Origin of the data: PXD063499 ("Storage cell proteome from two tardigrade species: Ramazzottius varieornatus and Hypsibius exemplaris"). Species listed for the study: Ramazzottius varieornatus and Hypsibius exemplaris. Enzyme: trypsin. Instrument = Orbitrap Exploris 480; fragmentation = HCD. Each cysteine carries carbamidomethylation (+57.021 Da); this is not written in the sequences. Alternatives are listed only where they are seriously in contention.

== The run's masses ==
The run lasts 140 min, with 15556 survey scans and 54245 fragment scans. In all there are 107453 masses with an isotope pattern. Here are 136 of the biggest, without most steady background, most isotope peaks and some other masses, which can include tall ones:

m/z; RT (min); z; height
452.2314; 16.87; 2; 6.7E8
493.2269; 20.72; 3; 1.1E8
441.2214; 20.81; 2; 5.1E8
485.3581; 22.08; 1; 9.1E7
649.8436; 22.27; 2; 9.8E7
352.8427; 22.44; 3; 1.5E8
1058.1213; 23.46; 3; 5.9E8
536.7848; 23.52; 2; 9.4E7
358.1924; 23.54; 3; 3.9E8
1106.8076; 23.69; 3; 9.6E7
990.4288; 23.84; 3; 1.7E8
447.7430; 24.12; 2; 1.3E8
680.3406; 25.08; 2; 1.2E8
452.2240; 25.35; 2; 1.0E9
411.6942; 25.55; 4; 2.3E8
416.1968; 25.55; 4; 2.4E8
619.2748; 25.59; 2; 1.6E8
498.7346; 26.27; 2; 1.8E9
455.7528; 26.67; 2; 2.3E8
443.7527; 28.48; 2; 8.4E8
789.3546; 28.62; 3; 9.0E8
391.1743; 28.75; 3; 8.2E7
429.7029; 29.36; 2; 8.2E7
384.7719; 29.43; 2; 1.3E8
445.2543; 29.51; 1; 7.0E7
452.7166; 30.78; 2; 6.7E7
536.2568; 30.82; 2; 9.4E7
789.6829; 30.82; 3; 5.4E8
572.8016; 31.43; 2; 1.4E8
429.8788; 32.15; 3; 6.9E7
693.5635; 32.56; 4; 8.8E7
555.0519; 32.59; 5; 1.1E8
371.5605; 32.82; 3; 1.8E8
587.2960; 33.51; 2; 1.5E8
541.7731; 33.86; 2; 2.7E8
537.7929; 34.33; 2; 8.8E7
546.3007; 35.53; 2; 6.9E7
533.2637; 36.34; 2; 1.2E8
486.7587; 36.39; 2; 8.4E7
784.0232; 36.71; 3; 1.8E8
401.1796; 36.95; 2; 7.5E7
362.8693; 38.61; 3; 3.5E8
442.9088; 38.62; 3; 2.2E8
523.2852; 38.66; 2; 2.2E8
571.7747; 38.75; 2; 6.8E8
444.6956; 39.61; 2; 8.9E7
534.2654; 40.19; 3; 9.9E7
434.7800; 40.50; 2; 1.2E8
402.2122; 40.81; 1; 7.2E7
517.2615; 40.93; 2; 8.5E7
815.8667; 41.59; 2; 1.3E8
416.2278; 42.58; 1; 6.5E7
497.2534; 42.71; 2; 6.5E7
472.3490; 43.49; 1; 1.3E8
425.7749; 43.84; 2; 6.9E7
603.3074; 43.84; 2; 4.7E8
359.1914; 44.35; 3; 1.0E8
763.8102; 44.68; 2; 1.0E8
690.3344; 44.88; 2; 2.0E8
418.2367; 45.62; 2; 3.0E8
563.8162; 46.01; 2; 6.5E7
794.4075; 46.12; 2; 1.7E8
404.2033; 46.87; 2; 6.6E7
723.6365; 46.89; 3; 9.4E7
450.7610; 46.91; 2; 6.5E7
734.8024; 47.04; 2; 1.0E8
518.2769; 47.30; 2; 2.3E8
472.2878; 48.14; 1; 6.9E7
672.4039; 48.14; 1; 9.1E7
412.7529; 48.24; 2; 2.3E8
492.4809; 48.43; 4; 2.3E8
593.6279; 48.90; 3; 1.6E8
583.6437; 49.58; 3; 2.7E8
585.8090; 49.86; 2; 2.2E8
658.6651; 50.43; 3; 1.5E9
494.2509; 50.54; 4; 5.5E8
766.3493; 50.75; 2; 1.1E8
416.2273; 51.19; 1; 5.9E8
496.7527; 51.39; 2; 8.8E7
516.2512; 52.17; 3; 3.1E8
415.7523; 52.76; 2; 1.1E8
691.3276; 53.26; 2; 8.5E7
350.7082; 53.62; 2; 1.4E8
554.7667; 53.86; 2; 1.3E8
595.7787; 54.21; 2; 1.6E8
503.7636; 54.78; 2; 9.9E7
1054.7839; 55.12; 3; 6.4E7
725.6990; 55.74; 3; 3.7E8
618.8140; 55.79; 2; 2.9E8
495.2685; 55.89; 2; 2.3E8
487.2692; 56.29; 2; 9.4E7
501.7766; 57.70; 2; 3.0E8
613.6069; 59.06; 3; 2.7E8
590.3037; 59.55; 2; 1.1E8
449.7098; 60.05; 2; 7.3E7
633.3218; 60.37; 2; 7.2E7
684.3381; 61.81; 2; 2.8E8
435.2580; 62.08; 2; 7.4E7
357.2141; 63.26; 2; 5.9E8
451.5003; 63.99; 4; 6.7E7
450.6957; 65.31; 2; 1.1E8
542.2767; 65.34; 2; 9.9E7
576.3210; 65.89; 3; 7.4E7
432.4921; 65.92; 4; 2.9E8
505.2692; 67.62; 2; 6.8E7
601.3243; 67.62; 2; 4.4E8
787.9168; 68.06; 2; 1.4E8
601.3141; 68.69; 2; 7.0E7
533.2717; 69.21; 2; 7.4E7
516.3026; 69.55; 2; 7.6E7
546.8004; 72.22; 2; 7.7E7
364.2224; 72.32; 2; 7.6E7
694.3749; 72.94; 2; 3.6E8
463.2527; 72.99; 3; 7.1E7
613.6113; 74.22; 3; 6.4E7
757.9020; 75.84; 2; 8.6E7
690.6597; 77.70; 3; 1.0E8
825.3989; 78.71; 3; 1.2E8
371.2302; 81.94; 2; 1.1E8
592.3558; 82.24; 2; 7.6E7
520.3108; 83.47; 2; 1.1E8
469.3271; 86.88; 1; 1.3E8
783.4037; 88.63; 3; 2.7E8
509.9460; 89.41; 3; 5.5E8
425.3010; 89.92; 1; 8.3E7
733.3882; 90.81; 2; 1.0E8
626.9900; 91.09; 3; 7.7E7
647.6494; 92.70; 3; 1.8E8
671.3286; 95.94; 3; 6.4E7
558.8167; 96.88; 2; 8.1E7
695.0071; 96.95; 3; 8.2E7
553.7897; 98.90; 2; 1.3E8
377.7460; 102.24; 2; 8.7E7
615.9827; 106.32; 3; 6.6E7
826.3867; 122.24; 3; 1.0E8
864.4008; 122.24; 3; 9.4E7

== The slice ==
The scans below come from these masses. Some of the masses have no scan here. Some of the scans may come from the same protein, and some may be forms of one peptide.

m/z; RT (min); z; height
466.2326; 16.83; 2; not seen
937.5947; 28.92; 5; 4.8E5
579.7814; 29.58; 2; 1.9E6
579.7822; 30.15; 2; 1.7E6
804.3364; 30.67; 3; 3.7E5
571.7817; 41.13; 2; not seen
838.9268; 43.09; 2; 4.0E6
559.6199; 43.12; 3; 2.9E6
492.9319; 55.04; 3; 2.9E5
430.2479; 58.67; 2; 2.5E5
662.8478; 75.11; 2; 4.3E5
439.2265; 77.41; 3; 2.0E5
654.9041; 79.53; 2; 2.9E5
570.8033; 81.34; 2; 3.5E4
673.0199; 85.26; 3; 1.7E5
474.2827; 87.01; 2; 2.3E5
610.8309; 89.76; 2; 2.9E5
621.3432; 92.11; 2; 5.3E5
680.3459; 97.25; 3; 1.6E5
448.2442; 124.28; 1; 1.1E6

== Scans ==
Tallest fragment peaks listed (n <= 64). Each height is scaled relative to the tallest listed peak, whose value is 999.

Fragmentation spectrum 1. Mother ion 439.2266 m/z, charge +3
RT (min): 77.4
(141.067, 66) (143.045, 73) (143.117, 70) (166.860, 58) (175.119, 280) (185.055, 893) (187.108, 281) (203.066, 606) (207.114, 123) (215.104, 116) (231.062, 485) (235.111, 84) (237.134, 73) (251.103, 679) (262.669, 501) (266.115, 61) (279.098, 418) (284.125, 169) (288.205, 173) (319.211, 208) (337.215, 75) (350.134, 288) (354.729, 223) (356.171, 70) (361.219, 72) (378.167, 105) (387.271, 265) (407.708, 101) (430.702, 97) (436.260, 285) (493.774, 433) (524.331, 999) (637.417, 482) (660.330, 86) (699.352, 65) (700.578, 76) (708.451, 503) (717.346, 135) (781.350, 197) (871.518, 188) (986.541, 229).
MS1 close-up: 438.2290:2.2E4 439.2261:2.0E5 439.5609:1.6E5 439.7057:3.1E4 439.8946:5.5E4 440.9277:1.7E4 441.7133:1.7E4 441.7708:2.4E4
Candidate peptides:
1. DDVDYAIHVLR: near certain, 99%
From: Alanine--glyoxylate aminotransferase 2, mitochondrial (RvY_12702-1, A0A1D1VKF4)
Interpreted peaks: 175.12 -> y1; 187.11 -> int. DV-CO; 203.07 -> a2; 215.10 -> int. DV; 231.06 -> b2; 237.13 -> int. HV; 251.10 -> int. DY-CO; 262.67 -> y4 2+; 279.10 -> int. DY; 288.21 -> y2; 319.21 -> y5 2+; 350.13 -> int. DYA; 354.73 -> y6 2+; 378.17 -> int. VDY; 387.27 -> y3; 436.26 -> y7 2+; 493.77 -> y8 2+; 524.33 -> y4; 637.42 -> y5; 708.45 -> y6; 871.52 -> y7; 986.54 -> y8

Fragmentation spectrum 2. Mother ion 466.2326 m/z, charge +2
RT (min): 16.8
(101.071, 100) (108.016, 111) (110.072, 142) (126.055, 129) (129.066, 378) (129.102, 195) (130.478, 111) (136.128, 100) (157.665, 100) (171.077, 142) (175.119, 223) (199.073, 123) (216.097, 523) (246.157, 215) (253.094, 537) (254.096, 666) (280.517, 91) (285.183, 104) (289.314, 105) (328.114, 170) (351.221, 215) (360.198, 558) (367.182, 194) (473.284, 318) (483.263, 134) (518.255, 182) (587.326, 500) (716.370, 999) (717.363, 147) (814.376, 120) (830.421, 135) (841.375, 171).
Candidate peptides:
1. TNENINAR: near certain, 99%
From: Large ribosomal subunit protein eL30 (RvY_15820-1, A0A1D1W442)
Interpreted peaks: 175.12 -> y1; 199.07 -> b2-NH3; 216.10 -> b2; 246.16 -> y2; 328.11 -> b3-NH3; 360.20 -> y3; 473.28 -> y4; 587.33 -> y5; 716.37 -> y6; 830.42 -> y7

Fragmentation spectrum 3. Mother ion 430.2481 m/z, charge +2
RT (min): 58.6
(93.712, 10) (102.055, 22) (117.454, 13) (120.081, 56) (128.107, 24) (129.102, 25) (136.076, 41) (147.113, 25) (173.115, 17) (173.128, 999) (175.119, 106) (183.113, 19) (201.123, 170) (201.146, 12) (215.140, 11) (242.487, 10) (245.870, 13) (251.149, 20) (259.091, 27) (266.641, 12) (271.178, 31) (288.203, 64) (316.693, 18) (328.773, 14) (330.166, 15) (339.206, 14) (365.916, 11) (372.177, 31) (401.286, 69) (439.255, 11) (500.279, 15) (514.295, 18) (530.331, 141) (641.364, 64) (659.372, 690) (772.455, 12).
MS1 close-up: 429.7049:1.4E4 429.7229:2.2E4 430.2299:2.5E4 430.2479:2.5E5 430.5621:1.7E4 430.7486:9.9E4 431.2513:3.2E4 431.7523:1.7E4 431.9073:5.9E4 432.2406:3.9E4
Candidate peptides:
1. SLELELR: toss-up, 45%
2. SIELEIR: toss-up, 45%
From: Uncharacterized protein (RvY_11465-1, A0A1D1VNY7)
Interpreted peaks (best match): 102.06 -> immonium E; 173.13 -> a2; 175.12 -> y1; 183.11 -> b2-H2O; 201.12 -> b2; 271.18 -> y2-NH3; 288.20 -> y2; 330.17 -> b3; 372.18 -> int. ELE; 530.33 -> y4; 641.36 -> y5-H2O; 659.37 -> y5; 772.46 -> y6

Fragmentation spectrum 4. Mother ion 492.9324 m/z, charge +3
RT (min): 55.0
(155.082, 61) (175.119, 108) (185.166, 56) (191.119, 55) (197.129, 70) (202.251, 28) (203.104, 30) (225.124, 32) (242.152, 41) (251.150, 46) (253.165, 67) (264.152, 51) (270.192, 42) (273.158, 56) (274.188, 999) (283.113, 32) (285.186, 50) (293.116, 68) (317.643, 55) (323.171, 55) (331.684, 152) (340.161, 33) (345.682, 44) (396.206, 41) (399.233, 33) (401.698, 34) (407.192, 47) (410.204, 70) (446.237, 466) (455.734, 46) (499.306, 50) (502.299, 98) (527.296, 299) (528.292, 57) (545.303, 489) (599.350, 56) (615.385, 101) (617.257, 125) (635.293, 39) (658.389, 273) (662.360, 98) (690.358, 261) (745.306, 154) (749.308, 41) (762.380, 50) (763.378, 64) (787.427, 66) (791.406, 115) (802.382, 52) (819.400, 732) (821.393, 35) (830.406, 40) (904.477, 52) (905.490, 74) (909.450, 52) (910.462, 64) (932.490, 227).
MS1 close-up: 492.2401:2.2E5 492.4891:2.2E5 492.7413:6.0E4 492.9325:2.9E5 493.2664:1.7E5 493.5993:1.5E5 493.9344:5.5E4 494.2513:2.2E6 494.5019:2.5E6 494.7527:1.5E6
Candidate peptides:
1. LREQYEIVGDVR: near certain, 99%
From: Alanine--glyoxylate aminotransferase 2, mitochondrial (RvY_12702-1, A0A1D1VKF4)
Interpreted peaks: 175.12 -> y1; 191.12 -> b3-H2O 2+; 253.17 -> b2-NH3; 264.15 -> b4 2+; 270.19 -> b2; 273.16 -> y5 2+; 274.19 -> y2; 293.12 -> int. YE; 345.68 -> b5 2+; 399.23 -> b3; 410.20 -> b6 2+; 446.24 -> y4; 527.30 -> b4; 545.30 -> y5; 658.39 -> y6; 662.36 -> a5; 690.36 -> b5; 787.43 -> y7; 791.41 -> a6; 802.38 -> b6-NH3; 819.40 -> b6; 932.49 -> b7

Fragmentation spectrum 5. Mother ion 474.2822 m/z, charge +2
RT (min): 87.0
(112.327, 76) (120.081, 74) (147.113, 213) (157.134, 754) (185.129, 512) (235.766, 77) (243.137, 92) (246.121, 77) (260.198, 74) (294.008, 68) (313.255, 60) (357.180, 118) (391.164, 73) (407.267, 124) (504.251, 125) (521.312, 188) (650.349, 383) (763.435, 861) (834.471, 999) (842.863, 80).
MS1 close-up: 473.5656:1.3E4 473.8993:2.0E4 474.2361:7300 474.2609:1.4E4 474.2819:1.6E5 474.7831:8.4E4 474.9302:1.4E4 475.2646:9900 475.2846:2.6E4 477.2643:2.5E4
Candidate peptides:
1. IAIENFLK: very likely, 85%
2. LALENFLK: long shot, 15%
From: Alanine--glyoxylate aminotransferase 2, mitochondrial (RvY_12702-1, A0A1D1VKF4)
Interpreted peaks (best match): 120.08 -> immonium F; 147.11 -> y1; 157.13 -> a2; 185.13 -> b2; 260.20 -> y2; 357.18 -> int. IEN; 391.16 -> int. ENF; 407.27 -> y3; 521.31 -> y4; 650.35 -> y5; 763.44 -> y6; 834.47 -> y7

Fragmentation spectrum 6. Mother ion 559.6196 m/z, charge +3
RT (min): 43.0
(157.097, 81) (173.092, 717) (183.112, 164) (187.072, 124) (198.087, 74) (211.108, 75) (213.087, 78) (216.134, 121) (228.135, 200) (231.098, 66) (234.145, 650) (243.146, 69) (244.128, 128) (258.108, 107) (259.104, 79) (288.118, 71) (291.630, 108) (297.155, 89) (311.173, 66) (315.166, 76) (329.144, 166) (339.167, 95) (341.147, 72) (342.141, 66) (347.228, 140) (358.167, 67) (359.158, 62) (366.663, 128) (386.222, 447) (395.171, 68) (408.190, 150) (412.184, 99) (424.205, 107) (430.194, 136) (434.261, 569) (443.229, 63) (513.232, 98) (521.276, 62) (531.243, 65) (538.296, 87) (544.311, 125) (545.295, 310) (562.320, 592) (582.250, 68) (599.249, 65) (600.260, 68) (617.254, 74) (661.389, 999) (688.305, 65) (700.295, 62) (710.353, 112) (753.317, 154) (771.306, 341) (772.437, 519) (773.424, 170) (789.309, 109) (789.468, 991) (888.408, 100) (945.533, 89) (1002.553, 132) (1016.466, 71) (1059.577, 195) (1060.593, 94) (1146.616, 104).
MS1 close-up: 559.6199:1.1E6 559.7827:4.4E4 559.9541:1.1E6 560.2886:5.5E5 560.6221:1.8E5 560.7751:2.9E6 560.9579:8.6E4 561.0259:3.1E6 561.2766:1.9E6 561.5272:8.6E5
Candidate peptides:
1. TAAGETSGGGVQVQSISK: near certain, 99%
From: Large ribosomal subunit protein eL30 (RvY_15820-1, A0A1D1W442)
Interpreted peaks: 157.10 -> int. GV; 173.09 -> b2; 187.07 -> int. GE; 213.09 -> int. ET-H2O; 216.13 -> a3; 228.14 -> int. VQ; 231.10 -> int. ET; 234.15 -> y2; 244.13 -> b3; 258.11 -> int. AGE; 259.10 -> int. SGGG; 288.12 -> int. GET; 297.16 -> int. VQS-H2O; 315.17 -> int. VQS; 329.14 -> int. AAGE; 347.23 -> y3; 359.16 -> int. AGET; 386.22 -> y7-H2O 2+; 412.18 -> b5-H2O; 430.19 -> b5; 434.26 -> y4; 443.23 -> int. QVQS; 513.23 -> b6-H2O; 531.24 -> b6; 544.31 -> y5-H2O; 545.30 -> y5-NH3; 562.32 -> y5; 600.26 -> b7-H2O; 661.39 -> y6; 888.41 -> b11; 945.53 -> y9; 1002.55 -> y10; 1016.47 -> b12; 1059.58 -> y11; 1146.62 -> y12

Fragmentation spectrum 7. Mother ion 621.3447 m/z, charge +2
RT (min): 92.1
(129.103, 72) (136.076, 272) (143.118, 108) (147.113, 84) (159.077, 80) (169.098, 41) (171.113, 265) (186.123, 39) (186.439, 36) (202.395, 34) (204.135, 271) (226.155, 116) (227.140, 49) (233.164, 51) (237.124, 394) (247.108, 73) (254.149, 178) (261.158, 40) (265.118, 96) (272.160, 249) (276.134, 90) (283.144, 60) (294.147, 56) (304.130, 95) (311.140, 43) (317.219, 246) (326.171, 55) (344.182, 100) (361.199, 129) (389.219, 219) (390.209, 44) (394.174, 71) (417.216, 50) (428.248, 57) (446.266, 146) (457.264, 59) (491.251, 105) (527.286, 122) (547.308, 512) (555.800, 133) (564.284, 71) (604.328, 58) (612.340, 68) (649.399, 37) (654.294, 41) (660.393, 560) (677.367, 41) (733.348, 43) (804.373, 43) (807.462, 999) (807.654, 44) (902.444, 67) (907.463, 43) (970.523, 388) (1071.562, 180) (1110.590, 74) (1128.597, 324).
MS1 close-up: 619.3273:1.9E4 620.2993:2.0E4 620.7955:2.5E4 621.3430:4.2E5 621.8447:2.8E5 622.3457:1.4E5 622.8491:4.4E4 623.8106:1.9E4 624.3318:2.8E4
Candidate peptides:
1. LGTYFITELGK: near certain, 99%
From: Alanine--glyoxylate aminotransferase 2, mitochondrial (RvY_12702-1, A0A1D1VKF4)
Interpreted peaks: 129.10 -> y1-H2O; 136.08 -> immonium Y; 143.12 -> a2; 147.11 -> y1; 159.08 -> int. GT; 171.11 -> b2; 186.12 -> y2-H2O; 204.14 -> y2; 233.16 -> int. FI-CO; 237.12 -> int. TY-CO; 247.11 -> int. TY-H2O; 254.15 -> b3-H2O; 261.16 -> int. FI; 265.12 -> int. TY; 272.16 -> b3; 283.14 -> int. YF-CO; 311.14 -> int. YF; 317.22 -> y3; 326.17 -> int. ITE-H2O; 344.18 -> int. ITE; 417.22 -> b4-H2O; 428.25 -> y4-H2O; 446.27 -> y4; 457.26 -> int. ITEL; 491.25 -> int. FITE; 527.29 -> y9-H2O 2+; 547.31 -> y5; 555.80 -> y10-H2O 2+; 564.28 -> b5-H2O; 612.34 -> parent-H2O 2+; 660.39 -> y6; 677.37 -> b6-H2O; 807.46 -> y7; 907.46 -> b8-H2O; 970.52 -> y8; 1071.56 -> y9; 1110.59 -> y10-H2O; 1128.60 -> y10

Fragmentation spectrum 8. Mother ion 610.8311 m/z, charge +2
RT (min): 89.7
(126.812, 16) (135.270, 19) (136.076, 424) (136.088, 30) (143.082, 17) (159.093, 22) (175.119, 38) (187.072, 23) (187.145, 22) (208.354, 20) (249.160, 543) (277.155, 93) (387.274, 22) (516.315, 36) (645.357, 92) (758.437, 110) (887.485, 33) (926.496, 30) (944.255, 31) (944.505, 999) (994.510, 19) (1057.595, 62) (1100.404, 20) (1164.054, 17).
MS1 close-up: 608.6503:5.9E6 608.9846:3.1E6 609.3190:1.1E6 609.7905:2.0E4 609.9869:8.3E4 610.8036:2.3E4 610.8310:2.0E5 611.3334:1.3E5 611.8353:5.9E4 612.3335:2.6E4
Candidate peptides:
1. YIGELEEVLR: near certain, 99%
From: Alanine--glyoxylate aminotransferase 2, mitochondrial (RvY_12702-1, A0A1D1VKF4)
Interpreted peaks: 136.08 -> immonium Y; 175.12 -> y1; 187.07 -> int. GE; 249.16 -> a2; 277.16 -> b2; 387.27 -> y3; 516.32 -> y4; 645.36 -> y5; 758.44 -> y6; 887.49 -> y7; 926.50 -> y8-H2O; 944.51 -> y8; 1057.60 -> y9

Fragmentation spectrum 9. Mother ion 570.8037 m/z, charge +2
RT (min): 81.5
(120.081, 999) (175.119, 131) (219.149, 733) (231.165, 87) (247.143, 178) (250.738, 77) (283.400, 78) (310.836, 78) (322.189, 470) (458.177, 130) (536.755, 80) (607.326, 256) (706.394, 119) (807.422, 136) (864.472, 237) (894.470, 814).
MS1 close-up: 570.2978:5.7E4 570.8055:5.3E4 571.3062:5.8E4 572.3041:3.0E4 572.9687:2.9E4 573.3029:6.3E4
Candidate peptides:
1. FVSTVGIDFR: very likely, 90%
From: Small monomeric GTPase (RvY_04731-1, A0A1D1UY94)
Interpreted peaks: 120.08 -> immonium F; 175.12 -> y1; 219.15 -> a2; 247.14 -> b2; 322.19 -> y2; 607.33 -> y5; 706.39 -> y6; 807.42 -> y7; 894.47 -> y8

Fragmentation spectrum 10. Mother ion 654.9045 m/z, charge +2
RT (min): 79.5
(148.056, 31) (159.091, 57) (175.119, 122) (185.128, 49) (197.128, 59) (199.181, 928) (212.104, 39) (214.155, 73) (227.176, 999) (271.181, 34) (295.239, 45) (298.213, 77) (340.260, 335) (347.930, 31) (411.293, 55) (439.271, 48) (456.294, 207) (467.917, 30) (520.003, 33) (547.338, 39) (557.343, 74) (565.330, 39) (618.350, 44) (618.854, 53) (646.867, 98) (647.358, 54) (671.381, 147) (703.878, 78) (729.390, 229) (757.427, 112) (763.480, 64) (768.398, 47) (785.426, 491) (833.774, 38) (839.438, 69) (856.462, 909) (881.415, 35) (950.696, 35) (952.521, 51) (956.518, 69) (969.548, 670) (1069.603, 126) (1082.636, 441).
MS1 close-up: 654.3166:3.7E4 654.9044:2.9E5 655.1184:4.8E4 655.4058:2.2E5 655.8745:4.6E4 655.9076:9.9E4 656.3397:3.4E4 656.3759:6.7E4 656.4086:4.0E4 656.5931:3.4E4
Candidate peptides:
1. LIILANNTPALR: near certain, 99%
From: Large ribosomal subunit protein eL30 (RvY_15820-1, A0A1D1W442)
Interpreted peaks: 175.12 -> y1; 185.13 -> int. LA; 199.18 -> a2; 227.18 -> b2; 298.21 -> int. ILA; 340.26 -> b3; 411.29 -> int. IILA; 439.27 -> y4-NH3; 456.29 -> y4; 557.34 -> y5; 671.38 -> y6; 768.40 -> y7-NH3; 785.43 -> y7; 839.44 -> y8-NH3; 856.46 -> y8; 952.52 -> y9-NH3; 969.55 -> y9; 1082.64 -> y10

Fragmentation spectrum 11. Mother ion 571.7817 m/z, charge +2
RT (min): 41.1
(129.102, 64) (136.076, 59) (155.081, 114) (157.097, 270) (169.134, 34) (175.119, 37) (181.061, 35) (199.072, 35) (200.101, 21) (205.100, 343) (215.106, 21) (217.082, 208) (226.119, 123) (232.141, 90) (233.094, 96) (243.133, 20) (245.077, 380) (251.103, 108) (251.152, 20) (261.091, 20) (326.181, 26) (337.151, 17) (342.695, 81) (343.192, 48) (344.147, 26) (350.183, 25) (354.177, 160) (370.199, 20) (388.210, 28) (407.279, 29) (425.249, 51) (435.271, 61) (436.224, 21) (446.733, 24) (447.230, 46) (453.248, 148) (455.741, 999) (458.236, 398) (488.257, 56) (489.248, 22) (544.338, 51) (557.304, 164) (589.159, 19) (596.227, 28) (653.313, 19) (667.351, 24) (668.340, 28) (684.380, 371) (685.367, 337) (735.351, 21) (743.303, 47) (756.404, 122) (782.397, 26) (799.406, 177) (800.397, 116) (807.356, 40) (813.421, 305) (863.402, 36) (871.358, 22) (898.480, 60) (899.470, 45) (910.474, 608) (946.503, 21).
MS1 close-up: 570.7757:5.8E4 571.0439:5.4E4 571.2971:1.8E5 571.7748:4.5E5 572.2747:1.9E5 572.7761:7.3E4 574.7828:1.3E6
Candidate peptides:
1. TMPGAQVPEGR: very likely, 90%
From: Large ribosomal subunit protein eL30 (RvY_15820-1, A0A1D1W442)
Interpreted peaks: 155.08 -> int. PG; 175.12 -> y1; 200.10 -> int. AQ; 205.10 -> a2; 226.12 -> int. PGA; 232.14 -> y2; 233.09 -> b2; 354.18 -> int. PGAQ; 446.73 -> y9-H2O 2+; 447.23 -> y9-NH3 2+; 453.25 -> int. PGAQV; 455.74 -> y9 2+; 458.24 -> y4; 557.30 -> y5; 667.35 -> y6-H2O; 668.34 -> y6-NH3; 685.37 -> y6; 756.40 -> y7; 782.40 -> b8; 813.42 -> y8; 910.47 -> y9

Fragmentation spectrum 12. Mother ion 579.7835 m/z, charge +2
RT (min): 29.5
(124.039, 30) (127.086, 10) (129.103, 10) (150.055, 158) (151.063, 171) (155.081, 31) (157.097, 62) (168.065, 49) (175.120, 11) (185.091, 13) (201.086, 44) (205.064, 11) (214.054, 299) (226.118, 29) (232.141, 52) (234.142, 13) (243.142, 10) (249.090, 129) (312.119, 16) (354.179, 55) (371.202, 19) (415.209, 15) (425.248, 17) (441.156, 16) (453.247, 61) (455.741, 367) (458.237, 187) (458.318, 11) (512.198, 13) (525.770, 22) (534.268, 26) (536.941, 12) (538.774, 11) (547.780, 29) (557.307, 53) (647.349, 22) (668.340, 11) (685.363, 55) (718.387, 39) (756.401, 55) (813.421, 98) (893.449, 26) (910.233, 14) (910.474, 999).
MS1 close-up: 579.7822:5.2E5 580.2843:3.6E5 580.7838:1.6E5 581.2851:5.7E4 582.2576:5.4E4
Compared with scan 11, the neutral mass is about 16.00 Da heavier. Recurring here: that scan's y2, y4, y5, y6, y7, y8, y9 and y9 2+. Shifted by that mass: that scan's b2 to 249.09.
Candidate peptides:
1. TM(ox)PGAQVPEGR: near certain, 99%
From: Large ribosomal subunit protein eL30 (RvY_15820-1, A0A1D1W442)
Interpreted peaks: 127.09 -> int. PG-CO; 155.08 -> int. PG; 175.12 -> y1; 185.09 -> b2-CH4SO; 226.12 -> int. PGA; 232.14 -> y2; 249.09 -> b2; 354.18 -> int. PGAQ; 453.25 -> int. PGAQV; 455.74 -> y9 2+; 458.24 -> y4; 547.78 -> parent-CH4SO 2+; 557.31 -> y5; 668.34 -> y6-NH3; 685.36 -> y6; 756.40 -> y7; 813.42 -> y8; 893.45 -> y9-NH3; 910.47 -> y9

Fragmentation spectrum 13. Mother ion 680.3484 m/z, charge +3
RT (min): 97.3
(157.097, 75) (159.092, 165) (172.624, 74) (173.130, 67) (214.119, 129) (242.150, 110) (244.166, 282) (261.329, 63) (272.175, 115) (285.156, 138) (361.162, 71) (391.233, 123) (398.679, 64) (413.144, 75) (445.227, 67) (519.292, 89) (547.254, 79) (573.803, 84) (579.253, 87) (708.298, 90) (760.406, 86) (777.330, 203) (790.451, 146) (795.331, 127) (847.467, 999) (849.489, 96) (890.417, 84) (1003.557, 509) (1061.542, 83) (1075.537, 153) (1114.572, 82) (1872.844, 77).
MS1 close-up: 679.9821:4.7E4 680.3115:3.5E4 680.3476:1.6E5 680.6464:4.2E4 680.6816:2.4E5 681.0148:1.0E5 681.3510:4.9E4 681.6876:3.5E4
Candidate peptides:
1. VGGM(ox)FAESIQGVGGTIQFPK: near certain, 99%
From: Alanine--glyoxylate aminotransferase 2, mitochondrial (RvY_12702-1, A0A1D1VKF4)
Interpreted peaks: 157.10 -> b2; 214.12 -> b3; 242.15 -> int. IQ; 244.17 -> y2; 285.16 -> int. QGV; 391.23 -> y3; 519.29 -> y4; 579.25 -> b6; 708.30 -> b7; 777.33 -> b8-H2O; 790.45 -> y7; 795.33 -> b8; 847.47 -> y8; 1003.56 -> y10

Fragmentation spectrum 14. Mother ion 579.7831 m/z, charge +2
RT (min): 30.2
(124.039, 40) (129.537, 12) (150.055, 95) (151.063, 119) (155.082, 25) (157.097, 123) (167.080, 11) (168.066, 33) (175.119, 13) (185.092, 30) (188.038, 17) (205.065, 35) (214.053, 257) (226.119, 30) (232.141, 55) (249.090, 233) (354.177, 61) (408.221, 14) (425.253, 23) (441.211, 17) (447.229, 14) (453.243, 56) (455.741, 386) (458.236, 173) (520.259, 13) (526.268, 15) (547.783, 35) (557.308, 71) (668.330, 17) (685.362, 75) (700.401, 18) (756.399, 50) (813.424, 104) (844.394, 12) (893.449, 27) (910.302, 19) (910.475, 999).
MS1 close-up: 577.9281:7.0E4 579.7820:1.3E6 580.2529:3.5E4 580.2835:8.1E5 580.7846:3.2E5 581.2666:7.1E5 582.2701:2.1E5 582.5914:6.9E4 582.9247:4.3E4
The same precursor as scan 12. Recurring here: scan 12's y2, y4, y5, y6, y7, y8, y9 and y9 2+.
Candidate peptides:
1. TM(ox)PGAQVPEGR: near certain, 99%
From: Large ribosomal subunit protein eL30 (RvY_15820-1, A0A1D1W442)
Interpreted peaks: 155.08 -> int. PG; 175.12 -> y1; 185.09 -> b2-CH4SO; 226.12 -> int. PGA; 232.14 -> y2; 249.09 -> b2; 354.18 -> int. PGAQ; 441.21 -> y4-NH3; 447.23 -> y9-NH3 2+; 453.24 -> int. PGAQV; 455.74 -> y9 2+; 458.24 -> y4; 520.26 -> y10-H2O 2+; 547.78 -> parent-CH4SO 2+; 557.31 -> y5; 668.33 -> y6-NH3; 685.36 -> y6; 756.40 -> y7; 813.42 -> y8; 893.45 -> y9-NH3; 910.48 -> y9

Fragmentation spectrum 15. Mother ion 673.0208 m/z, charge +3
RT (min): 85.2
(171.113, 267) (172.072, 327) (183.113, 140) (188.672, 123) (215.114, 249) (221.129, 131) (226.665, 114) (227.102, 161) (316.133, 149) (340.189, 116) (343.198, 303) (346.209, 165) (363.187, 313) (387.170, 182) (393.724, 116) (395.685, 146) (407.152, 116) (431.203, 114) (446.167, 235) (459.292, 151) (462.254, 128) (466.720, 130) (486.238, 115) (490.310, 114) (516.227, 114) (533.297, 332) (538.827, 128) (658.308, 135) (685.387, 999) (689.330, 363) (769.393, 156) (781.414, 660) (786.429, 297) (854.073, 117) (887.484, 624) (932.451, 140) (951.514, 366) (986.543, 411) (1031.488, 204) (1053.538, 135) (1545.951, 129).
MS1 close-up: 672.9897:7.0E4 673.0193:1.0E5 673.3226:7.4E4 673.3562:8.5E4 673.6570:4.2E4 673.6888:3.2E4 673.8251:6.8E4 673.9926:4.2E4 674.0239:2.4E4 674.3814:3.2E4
Candidate peptides:
1. GIGNGFPM(ox)AAVVTTPEIAQK: very likely, 90%
From: Alanine--glyoxylate aminotransferase 2, mitochondrial (RvY_12702-1, A0A1D1VKF4)
Interpreted peaks: 171.11 -> b2; 316.13 -> int. PM(ox)A; 340.19 -> int. PEI; 343.20 -> y6 2+; 346.21 -> y3; 387.17 -> int. PM(ox)AA; 393.72 -> y7 2+; 459.29 -> y4; 486.24 -> int. PM(ox)AAV; 685.39 -> y6; 786.43 -> y7; 887.48 -> y8; 986.54 -> y9; 1031.49 -> b11

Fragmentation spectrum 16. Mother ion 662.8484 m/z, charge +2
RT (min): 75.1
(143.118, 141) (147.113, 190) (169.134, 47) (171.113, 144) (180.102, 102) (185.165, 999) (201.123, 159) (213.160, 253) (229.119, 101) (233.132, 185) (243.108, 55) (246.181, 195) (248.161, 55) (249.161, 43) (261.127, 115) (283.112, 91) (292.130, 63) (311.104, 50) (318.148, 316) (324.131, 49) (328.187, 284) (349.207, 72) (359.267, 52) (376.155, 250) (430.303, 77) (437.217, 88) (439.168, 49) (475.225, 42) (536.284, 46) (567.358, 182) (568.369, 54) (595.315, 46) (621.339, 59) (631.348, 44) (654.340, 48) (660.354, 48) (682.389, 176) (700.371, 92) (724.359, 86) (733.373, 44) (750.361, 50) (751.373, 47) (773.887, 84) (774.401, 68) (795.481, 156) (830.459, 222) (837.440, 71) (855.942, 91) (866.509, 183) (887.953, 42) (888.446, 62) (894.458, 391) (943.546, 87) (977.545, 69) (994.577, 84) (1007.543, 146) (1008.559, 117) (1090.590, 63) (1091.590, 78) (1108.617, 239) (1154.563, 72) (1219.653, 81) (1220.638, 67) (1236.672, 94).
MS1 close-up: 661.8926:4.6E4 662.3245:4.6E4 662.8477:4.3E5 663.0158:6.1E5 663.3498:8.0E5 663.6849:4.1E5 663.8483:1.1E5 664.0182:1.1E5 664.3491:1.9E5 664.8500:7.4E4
Candidate peptides:
1. GLM(ox)IGLEM(ox)VTTK: near certain, 99%
From: Alanine--glyoxylate aminotransferase 2, mitochondrial (RvY_12702-1, A0A1D1VKF4)
Interpreted peaks: 143.12 -> a2; 147.11 -> y1; 171.11 -> b2; 248.16 -> y2; 318.15 -> b3; 349.21 -> y3; 376.16 -> int. EM(ox)V; 595.32 -> y5; 654.34 -> parent-NH3 2+; 660.35 -> y6-CH4SO; 724.36 -> y6; 830.46 -> y8-CH4SO; 837.44 -> y7; 894.46 -> y8; 943.55 -> y9-CH4SO; 1007.54 -> y9

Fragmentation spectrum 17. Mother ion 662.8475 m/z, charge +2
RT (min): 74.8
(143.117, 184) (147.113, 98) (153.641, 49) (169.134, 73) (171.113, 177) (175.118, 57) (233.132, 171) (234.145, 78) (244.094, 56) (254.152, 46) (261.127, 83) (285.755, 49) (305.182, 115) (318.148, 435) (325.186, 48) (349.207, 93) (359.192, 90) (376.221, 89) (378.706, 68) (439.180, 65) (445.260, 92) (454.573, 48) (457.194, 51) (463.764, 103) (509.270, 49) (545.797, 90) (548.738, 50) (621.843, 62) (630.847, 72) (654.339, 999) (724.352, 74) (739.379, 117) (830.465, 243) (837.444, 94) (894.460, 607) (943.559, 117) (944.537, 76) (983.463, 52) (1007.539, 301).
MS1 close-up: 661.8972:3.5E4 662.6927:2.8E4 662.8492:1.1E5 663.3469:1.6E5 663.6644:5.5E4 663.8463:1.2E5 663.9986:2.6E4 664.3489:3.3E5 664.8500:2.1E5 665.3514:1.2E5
The same precursor as scan 16 and at about the same time. Shared peaks include that scan's b2, b3, y1, y3, y6, y7, y8 and y9.
Candidate peptides:
1. GLM(ox)IGLEM(ox)VTTK: near certain, 99%
From: Alanine--glyoxylate aminotransferase 2, mitochondrial (RvY_12702-1, A0A1D1VKF4)
Interpreted peaks: 143.12 -> a2; 147.11 -> y1; 171.11 -> b2; 233.13 -> int. LM(ox)-CO; 254.15 -> b3-CH4SO; 261.13 -> int. LM(ox); 318.15 -> b3; 349.21 -> y3; 630.85 -> parent-CH4SO 2+; 654.34 -> parent-NH3 2+; 724.35 -> y6; 830.47 -> y8-CH4SO; 837.44 -> y7; 894.46 -> y8; 1007.54 -> y9

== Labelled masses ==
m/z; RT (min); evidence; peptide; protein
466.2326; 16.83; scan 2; TNENINAR; Large ribosomal subunit protein eL30 (A0A1D1W442)
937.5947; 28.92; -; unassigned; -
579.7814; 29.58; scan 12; TM(ox)PGAQVPEGR; Large ribosomal subunit protein eL30 (A0A1D1W442)
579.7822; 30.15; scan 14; TM(ox)PGAQVPEGR; Large ribosomal subunit protein eL30 (A0A1D1W442)
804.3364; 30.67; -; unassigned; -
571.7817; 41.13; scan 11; TMPGAQVPEGR; Large ribosomal subunit protein eL30 (A0A1D1W442)
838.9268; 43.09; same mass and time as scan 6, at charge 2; TAAGETSGGGVQVQSISK; Large ribosomal subunit protein eL30 (A0A1D1W442)
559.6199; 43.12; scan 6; TAAGETSGGGVQVQSISK; Large ribosomal subunit protein eL30 (A0A1D1W442)
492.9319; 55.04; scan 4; LREQYEIVGDVR; Alanine--glyoxylate aminotransferase 2, mitochondrial (A0A1D1VKF4)
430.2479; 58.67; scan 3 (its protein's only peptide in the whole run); SLELELR (I or L uncertain); Uncharacterized protein (A0A1D1VNY7) (rests on one peptide)
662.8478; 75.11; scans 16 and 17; GLM(ox)IGLEM(ox)VTTK; Alanine--glyoxylate aminotransferase 2, mitochondrial (A0A1D1VKF4)
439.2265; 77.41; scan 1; DDVDYAIHVLR; Alanine--glyoxylate aminotransferase 2, mitochondrial (A0A1D1VKF4)
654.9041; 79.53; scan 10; LIILANNTPALR; Large ribosomal subunit protein eL30 (A0A1D1W442)
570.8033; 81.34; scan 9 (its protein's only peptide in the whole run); FVSTVGIDFR; Small monomeric GTPase (A0A1D1UY94) (rests on one peptide)
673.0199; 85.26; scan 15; GIGNGFPM(ox)AAVVTTPEIAQK; Alanine--glyoxylate aminotransferase 2, mitochondrial (A0A1D1VKF4)
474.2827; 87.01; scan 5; IAIENFLK; Alanine--glyoxylate aminotransferase 2, mitochondrial (A0A1D1VKF4)
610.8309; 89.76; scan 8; YIGELEEVLR; Alanine--glyoxylate aminotransferase 2, mitochondrial (A0A1D1VKF4)
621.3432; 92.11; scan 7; LGTYFITELGK; Alanine--glyoxylate aminotransferase 2, mitochondrial (A0A1D1VKF4)
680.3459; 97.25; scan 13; VGGM(ox)FAESIQGVGGTIQFPK; Alanine--glyoxylate aminotransferase 2, mitochondrial (A0A1D1VKF4)
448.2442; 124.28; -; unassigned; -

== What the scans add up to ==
- Scans 1, 4, 5, 7, 8, 13, 15, 16 and 17: 8 peptides of Alanine--glyoxylate aminotransferase 2, mitochondrial (RvY_12702-1, A0A1D1VKF4). These scans cover residues 253-262, 270-289, 340-359, 398-420, 423-434 and 480-498 of its 503 residues.
- Scans 2, 6, 10, 11, 12 and 14: 4 peptides of Large ribosomal subunit protein eL30 (RvY_15820-1, A0A1D1W442). These scans cover residues 10-27, 32-39, 67-78 and 129-139 of its 141 residues.